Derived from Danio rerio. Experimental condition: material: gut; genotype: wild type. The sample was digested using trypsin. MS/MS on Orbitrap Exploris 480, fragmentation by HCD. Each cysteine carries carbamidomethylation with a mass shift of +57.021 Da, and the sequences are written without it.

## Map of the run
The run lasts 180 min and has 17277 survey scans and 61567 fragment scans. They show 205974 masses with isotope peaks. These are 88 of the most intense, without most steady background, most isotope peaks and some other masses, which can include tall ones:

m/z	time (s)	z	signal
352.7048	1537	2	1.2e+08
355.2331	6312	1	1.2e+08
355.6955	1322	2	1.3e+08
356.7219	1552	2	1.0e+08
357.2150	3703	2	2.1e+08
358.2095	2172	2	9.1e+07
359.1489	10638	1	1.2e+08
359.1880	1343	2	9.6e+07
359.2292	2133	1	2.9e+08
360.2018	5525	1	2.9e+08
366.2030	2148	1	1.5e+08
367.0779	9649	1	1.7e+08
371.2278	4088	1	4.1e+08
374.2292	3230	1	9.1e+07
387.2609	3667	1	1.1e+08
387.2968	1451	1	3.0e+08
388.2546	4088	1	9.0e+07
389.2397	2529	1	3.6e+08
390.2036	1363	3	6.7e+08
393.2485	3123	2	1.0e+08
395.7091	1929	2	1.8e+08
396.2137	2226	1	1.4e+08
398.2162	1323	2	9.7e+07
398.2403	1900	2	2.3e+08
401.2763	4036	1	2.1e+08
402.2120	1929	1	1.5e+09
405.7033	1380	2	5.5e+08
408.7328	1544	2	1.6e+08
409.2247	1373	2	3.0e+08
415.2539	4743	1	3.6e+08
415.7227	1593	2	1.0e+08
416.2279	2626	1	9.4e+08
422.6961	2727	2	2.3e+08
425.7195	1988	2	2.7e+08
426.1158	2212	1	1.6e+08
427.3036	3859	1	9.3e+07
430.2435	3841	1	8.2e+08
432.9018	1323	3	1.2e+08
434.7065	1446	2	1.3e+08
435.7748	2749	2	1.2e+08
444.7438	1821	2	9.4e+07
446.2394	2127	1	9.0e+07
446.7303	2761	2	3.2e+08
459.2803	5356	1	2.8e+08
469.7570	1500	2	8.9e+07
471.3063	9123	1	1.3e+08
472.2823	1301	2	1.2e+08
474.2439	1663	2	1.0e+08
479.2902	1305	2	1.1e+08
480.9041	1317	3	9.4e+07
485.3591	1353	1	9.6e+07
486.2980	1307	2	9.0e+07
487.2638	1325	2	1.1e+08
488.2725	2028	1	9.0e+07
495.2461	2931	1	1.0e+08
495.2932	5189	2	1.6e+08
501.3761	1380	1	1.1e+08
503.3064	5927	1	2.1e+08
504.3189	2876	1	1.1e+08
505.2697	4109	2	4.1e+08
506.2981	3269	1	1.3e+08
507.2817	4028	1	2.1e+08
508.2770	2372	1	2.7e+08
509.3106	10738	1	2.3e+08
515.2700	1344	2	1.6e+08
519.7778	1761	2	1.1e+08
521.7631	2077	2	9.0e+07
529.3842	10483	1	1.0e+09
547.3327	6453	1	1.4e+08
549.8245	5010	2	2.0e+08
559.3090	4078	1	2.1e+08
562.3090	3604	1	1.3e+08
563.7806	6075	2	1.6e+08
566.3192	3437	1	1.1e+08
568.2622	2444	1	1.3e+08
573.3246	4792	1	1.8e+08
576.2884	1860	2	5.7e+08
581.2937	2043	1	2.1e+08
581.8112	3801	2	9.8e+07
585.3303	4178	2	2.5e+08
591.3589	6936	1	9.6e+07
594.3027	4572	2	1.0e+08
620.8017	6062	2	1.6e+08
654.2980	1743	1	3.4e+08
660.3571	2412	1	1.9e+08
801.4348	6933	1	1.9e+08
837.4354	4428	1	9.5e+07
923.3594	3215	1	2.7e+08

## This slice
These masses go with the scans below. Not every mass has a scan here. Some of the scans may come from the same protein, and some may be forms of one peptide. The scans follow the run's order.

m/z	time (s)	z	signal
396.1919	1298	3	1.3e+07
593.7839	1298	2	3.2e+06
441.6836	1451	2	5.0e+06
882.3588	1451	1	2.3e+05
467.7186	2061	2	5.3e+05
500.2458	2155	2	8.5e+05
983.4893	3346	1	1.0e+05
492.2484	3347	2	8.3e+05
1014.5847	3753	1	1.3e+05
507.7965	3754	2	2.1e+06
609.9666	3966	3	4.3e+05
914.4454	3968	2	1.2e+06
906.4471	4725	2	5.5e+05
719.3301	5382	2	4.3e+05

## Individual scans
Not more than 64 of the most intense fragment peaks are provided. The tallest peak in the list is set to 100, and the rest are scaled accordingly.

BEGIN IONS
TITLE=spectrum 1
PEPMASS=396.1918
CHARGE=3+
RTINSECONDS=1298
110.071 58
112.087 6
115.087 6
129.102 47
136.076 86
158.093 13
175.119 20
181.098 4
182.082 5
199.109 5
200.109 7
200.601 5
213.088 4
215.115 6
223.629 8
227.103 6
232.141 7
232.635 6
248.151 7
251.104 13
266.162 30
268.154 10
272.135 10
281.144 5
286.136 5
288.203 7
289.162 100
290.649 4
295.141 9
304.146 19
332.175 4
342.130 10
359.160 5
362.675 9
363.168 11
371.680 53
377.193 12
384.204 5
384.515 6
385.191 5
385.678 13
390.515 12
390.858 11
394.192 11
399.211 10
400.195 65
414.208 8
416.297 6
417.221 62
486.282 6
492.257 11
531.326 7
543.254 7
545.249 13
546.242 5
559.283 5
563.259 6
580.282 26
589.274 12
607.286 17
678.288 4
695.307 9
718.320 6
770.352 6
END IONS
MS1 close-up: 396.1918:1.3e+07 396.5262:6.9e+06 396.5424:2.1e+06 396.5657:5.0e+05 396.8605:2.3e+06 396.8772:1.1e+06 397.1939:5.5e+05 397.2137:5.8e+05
Leading candidate: HKPEDYQGGR
Reliability: 0.99
Explained peaks:
110.07 imm H
112.09 imm R-NH3
136.08 imm Y
158.09 y1-NH3
175.12 y1
199.11 int PE-CO
200.60 y4-NH3^2
215.12 y2-NH3
227.10 int PE
232.14 y2
248.15 b2-H2O
266.16 b2
272.14 y3-NH3
289.16 y3
290.65 y5^2
295.14 b5-H2O^2
304.15 b5^2
342.13 int PED
385.68 b6^2
390.52 precursor-NH3^3
399.21 y4-H2O
400.20 y4-NH3
417.22 y4
492.26 b4
563.26 y5-NH3
580.28 y5
589.27 b5-H2O
607.29 b5
678.29 y6-NH3
695.31 y6
770.35 b6

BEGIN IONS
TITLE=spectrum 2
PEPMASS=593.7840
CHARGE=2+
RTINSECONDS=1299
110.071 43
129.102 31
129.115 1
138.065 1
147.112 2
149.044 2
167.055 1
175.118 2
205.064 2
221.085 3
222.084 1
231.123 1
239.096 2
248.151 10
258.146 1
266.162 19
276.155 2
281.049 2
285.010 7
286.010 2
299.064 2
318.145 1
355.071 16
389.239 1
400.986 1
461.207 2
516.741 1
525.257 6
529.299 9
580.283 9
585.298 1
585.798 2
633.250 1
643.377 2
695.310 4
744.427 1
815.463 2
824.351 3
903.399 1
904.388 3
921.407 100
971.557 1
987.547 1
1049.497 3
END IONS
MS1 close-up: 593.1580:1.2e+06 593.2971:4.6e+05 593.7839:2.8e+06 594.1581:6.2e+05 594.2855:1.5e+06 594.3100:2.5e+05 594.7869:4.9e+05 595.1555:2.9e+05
The same neutral mass as scan 1, at another charge and at about the same time. Shared peaks include scan 1's b2, y1, y5 and y6.
Leading candidate: HKPEDYQGGR
Reliability: 0.99
Explained peaks:
110.07 imm H
129.12 imm R
175.12 y1
248.15 b2-H2O
266.16 b2
461.21 y8^2
516.74 y9-NH3^2
525.26 y9^2
580.28 y5
633.25 int PEDYQ
695.31 y6
824.35 y7
903.40 y8-H2O
904.39 y8-NH3
921.41 y8
1049.50 y9

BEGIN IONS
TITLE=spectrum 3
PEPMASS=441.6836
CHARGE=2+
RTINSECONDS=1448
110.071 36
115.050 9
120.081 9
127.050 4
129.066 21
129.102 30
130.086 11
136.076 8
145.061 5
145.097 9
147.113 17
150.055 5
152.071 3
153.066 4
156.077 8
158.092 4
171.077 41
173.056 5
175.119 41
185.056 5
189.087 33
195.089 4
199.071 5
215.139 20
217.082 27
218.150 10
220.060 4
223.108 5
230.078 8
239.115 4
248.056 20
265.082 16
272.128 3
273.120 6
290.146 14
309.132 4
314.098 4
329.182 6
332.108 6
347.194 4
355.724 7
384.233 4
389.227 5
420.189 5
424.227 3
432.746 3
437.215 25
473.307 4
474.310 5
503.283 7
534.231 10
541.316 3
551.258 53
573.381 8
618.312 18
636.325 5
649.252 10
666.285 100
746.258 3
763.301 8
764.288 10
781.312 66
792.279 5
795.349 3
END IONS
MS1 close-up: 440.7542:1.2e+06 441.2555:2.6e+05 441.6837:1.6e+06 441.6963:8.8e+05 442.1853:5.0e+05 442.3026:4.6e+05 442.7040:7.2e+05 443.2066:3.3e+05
Leading candidate: TDDNFDR
Reliability: 0.99
Explained peaks:
120.08 imm F
158.09 y1-NH3
175.12 y1
189.09 a2
199.07 b2-H2O
217.08 b2
230.08 int DN
273.12 y2-NH3
290.15 y2
314.10 b3-H2O
332.11 b3
420.19 y3-NH3
437.22 y3
534.23 y4-NH3
551.26 y4
649.25 y5-NH3
666.29 y5
763.30 y6-H2O
764.29 y6-NH3
781.31 y6

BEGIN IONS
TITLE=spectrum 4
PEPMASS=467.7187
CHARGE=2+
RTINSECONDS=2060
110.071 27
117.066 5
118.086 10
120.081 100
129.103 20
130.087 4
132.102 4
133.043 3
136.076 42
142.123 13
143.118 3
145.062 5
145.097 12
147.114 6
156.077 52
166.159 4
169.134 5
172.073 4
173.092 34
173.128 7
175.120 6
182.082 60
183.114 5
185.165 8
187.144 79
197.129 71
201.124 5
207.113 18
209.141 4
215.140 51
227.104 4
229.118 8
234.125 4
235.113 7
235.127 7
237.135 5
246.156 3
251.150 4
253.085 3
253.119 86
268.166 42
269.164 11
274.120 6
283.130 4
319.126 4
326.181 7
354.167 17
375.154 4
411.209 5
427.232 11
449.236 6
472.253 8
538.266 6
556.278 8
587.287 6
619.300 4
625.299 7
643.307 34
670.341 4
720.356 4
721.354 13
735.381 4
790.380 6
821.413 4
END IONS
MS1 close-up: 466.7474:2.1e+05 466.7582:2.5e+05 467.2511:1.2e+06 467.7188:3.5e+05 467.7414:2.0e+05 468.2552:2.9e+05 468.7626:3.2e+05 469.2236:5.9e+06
Leading candidate: GSFSETGIH
Reliability: 0.99
Explained peaks:
110.07 imm H
117.07 a2
120.08 imm F
145.06 b2
156.08 y1
251.15 y2-H2O
269.16 y2
274.12 b3-H2O
326.18 y3
375.15 int SETG
427.23 y4
538.27 y5-H2O
556.28 y5
625.30 y6-H2O
643.31 y6
790.38 y7

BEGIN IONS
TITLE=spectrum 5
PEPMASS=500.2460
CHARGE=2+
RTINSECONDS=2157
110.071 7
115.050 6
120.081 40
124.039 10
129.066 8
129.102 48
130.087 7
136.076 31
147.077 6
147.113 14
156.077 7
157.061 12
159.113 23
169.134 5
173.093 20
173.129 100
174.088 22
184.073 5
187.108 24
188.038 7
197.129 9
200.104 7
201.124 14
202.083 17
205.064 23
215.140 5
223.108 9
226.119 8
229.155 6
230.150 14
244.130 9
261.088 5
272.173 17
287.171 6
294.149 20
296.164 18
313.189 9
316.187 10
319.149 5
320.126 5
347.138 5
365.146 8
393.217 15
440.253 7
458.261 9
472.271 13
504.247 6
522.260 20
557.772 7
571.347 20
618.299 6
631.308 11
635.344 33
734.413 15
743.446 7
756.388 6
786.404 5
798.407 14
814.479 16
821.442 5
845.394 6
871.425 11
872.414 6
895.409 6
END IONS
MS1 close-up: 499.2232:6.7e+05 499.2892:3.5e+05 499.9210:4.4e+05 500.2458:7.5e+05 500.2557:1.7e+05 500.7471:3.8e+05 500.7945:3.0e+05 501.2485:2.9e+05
Leading candidate: NSYLEVM[+15.9949]K
Reliability: 0.99
Explained peaks:
129.10 y1-H2O
130.09 y1-NH3
136.08 imm Y
147.11 y1
174.09 a2
184.07 b2-H2O
202.08 b2
230.15 y2-CH4SO
294.15 y2
347.14 b3-H2O
365.15 b3
393.22 y3
458.26 y4-CH4SO
504.25 y4-H2O
522.26 y4
571.35 y5-CH4SO
635.34 y5
734.41 y6-CH4SO
798.41 y6
821.44 y7-CH4SO

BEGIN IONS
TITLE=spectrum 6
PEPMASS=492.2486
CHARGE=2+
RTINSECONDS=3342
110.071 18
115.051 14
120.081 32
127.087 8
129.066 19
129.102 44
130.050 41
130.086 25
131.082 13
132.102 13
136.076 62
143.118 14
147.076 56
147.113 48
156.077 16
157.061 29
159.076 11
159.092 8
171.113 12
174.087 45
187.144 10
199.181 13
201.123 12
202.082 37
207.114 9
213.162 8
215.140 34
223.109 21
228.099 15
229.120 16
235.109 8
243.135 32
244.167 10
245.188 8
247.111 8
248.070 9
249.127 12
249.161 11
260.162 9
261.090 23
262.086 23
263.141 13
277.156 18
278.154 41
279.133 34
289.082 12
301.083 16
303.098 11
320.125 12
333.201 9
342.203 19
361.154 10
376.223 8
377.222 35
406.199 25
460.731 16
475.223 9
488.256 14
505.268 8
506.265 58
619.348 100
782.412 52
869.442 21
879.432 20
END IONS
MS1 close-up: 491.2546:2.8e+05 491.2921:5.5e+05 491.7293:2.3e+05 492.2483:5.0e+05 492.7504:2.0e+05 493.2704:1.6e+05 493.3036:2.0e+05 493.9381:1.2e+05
Against scan 5, the neutral mass is about 15.99 Da lighter. The peaks in common include that scan's b2 and y1. Moved by the same mass: that scan's y2 to 278.15, y3 to 377.22, y4 to 506.27, y5 to 619.35, y6 to 782.41.
Leading candidate: NSYLEVMK
Reliability: 0.99
Explained peaks:
129.10 y1-H2O
130.09 y1-NH3
136.08 imm Y
147.11 y1
174.09 a2
202.08 b2
278.15 y2
342.20 int LEV
377.22 y3
406.20 int YLE
488.26 y4-H2O
505.27 int YLEV
506.27 y4
619.35 y5
782.41 y6
869.44 y7

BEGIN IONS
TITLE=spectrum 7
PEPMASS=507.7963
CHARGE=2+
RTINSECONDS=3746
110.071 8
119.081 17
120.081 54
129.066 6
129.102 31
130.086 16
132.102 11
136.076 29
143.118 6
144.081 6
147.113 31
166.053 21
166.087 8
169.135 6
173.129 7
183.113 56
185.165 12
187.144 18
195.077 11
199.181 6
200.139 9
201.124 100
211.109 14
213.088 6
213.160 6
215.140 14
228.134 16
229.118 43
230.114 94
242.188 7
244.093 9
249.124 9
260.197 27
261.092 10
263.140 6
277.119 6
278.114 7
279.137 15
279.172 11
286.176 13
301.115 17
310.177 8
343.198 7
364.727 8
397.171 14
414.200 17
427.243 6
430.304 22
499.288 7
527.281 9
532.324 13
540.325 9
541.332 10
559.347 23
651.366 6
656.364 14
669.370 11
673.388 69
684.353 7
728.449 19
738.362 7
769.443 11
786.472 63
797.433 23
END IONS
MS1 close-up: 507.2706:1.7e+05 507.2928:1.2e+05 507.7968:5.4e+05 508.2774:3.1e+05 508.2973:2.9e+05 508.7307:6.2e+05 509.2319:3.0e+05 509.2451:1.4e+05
Leading candidate: EVLNEGILK
Reliability: 0.99
Explained peaks:
129.10 y1-H2O
130.09 y1-NH3
147.11 y1
201.12 a2
211.11 b2-H2O
229.12 b2
242.19 y2-H2O
260.20 y2
301.12 int NEG
414.20 int LNEG
430.30 y4
541.33 y5-H2O
559.35 y5
656.36 y6-NH3
673.39 y6
738.36 b7-NH3
769.44 y7-NH3
786.47 y7

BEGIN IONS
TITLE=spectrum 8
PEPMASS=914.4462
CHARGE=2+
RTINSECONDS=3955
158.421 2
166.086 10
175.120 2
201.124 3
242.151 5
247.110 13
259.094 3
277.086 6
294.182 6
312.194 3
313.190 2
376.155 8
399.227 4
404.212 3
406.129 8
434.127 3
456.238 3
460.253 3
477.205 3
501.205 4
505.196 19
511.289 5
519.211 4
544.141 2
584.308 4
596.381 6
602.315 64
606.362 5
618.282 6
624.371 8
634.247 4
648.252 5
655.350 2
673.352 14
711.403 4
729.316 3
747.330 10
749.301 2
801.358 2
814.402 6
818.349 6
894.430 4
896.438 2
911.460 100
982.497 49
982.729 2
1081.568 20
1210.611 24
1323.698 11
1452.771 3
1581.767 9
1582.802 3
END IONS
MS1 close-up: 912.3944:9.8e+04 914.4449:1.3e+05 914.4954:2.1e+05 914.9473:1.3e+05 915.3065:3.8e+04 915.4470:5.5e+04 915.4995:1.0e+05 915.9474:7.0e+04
Leading candidate: VM[+15.9949]EEIEVAPPQEGEVR
Reliability: 0.99
Explained peaks:
175.12 y1
247.11 b2
259.09 int EE
277.09 int M[+15.9949]E
376.16 b3
406.13 int M[+15.9949]EE
456.24 y8^2
460.25 y4
477.21 a4
505.20 b4
519.21 int M[+15.9949]EEI
618.28 b5
729.32 b6-H2O
747.33 b6
814.40 y7
894.43 y8-NH3
911.46 y8
982.50 y9
1081.57 y10
1210.61 y11
1323.70 y12
1581.77 y14

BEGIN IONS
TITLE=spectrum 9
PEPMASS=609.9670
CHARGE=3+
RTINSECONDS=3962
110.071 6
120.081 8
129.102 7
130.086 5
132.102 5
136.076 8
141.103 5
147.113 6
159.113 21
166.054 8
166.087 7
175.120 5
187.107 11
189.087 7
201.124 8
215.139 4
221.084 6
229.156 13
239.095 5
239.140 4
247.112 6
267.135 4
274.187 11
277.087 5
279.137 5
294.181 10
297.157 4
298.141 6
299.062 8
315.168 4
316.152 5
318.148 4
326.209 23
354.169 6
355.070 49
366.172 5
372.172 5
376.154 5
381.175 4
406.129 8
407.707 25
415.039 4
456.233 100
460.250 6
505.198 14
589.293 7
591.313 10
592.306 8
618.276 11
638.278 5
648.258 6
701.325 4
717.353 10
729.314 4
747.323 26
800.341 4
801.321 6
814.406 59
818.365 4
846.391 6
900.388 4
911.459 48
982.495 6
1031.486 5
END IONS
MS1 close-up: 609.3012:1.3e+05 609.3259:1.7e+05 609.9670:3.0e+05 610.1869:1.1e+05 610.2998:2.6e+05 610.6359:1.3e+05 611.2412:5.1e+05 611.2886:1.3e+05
The same neutral mass as scan 8, in a different charge state and at about the same time. Recurring here: scan 8's b5, b6, y1, y4, y7, y8, y8^2 and y9.
Leading candidate: VM[+15.9949]EEIEVAPPQEGEVR
Reliability: 0.99
Explained peaks:
175.12 y1
247.11 b2
274.19 y2
277.09 int M[+15.9949]E
376.15 b3
406.13 int M[+15.9949]EE
407.71 y7^2
456.23 y8^2
460.25 y4
505.20 b4
589.29 y5
618.28 b5
638.28 int PPQEGE
717.35 y6
729.31 b6-H2O
747.32 b6
814.41 y7
846.39 b7
911.46 y8
982.50 y9

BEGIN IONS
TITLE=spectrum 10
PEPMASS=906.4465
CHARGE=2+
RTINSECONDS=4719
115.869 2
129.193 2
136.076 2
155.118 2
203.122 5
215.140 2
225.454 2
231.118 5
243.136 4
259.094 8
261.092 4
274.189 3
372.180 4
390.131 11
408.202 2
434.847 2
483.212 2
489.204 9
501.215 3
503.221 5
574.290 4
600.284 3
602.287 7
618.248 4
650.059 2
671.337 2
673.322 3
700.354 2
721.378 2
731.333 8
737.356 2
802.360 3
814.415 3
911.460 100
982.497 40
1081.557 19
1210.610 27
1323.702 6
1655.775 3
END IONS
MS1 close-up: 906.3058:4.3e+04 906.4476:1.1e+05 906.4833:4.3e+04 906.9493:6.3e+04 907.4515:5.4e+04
Compared with scan 8, the neutral mass is about 16.00 Da lighter. The peaks in common include scan 8's y7, y8, y9, y10, y11 and y12. Moved by the same mass: scan 8's b2 to 231.12, b4 to 489.20, b5 to 602.29, b6 to 731.33.
Leading candidate: VMEEIEVAPPQEGEVR
Reliability: 0.99
Explained peaks:
203.12 a2
215.14 int EI-CO
231.12 b2
243.14 int EI
259.09 int EE
261.09 int ME
274.19 y2
372.18 int EEI
489.20 b4
503.22 int MEEI
574.29 a5
602.29 b5
731.33 b6
814.42 y7
911.46 y8
982.50 y9
1081.56 y10
1210.61 y11
1323.70 y12

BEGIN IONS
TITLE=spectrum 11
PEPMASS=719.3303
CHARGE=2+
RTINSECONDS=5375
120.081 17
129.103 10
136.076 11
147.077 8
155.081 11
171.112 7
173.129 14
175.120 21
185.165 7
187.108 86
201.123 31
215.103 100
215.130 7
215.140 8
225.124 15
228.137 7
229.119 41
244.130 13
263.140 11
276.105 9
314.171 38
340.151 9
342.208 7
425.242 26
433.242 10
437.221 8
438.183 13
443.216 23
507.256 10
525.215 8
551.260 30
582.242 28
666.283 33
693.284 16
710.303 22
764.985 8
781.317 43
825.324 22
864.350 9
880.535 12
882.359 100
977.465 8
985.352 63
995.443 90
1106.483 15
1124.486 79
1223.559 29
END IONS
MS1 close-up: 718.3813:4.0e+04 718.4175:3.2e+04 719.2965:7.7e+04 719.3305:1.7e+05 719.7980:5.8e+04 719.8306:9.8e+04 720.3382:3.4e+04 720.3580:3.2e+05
Relative to scan 3, this peptide measures about 555.29 Da heavier. Recurring here: that scan's y1, y3, y4, y5 and y6.
Leading candidate: DVVELTDDNFDR
Reliability: 0.99
Explained peaks:
120.08 imm F
175.12 y1
187.11 a2
201.12 int VE-CO
215.10 b2
215.14 int LT
229.12 int VE
314.17 b3
437.22 y3
443.22 b4
551.26 y4
666.28 y5
781.32 y6
864.35 y7-H2O
882.36 y7
995.44 y8
1106.48 y9-H2O
1124.49 y9
1223.56 y10

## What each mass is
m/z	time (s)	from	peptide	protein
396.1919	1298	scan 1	HKPEDYQGGR	pdia6
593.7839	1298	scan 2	HKPEDYQGGR	pdia6
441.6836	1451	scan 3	TDDNFDR	pdia6
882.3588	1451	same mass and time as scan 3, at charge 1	TDDNFDR	pdia6
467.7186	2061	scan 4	GSFSETGIH	pdia6
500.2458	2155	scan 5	NSYLEVM[+15.9949]K	pdia6
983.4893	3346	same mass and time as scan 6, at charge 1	NSYLEVMK	pdia6
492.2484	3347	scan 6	NSYLEVMK	pdia6
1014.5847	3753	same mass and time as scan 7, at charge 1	EVLNEGILK	pdia6
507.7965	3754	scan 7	EVLNEGILK	pdia6
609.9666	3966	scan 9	VM[+15.9949]EEIEVAPPQEGEVR	adh8b
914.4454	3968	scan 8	VM[+15.9949]EEIEVAPPQEGEVR	adh8b
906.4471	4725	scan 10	VMEEIEVAPPQEGEVR	adh8b
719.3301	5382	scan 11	DVVELTDDNFDR	pdia6

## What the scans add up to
- Scans 1, 2, 3, 4, 5, 6, 7 and 11: 6 peptides of Protein disulfide-isomerase A6 (pdia6, Q803F3). These scans cover residues 109-118, 161-172, 280-288, 314-321 and 374-382 of its 440 residues.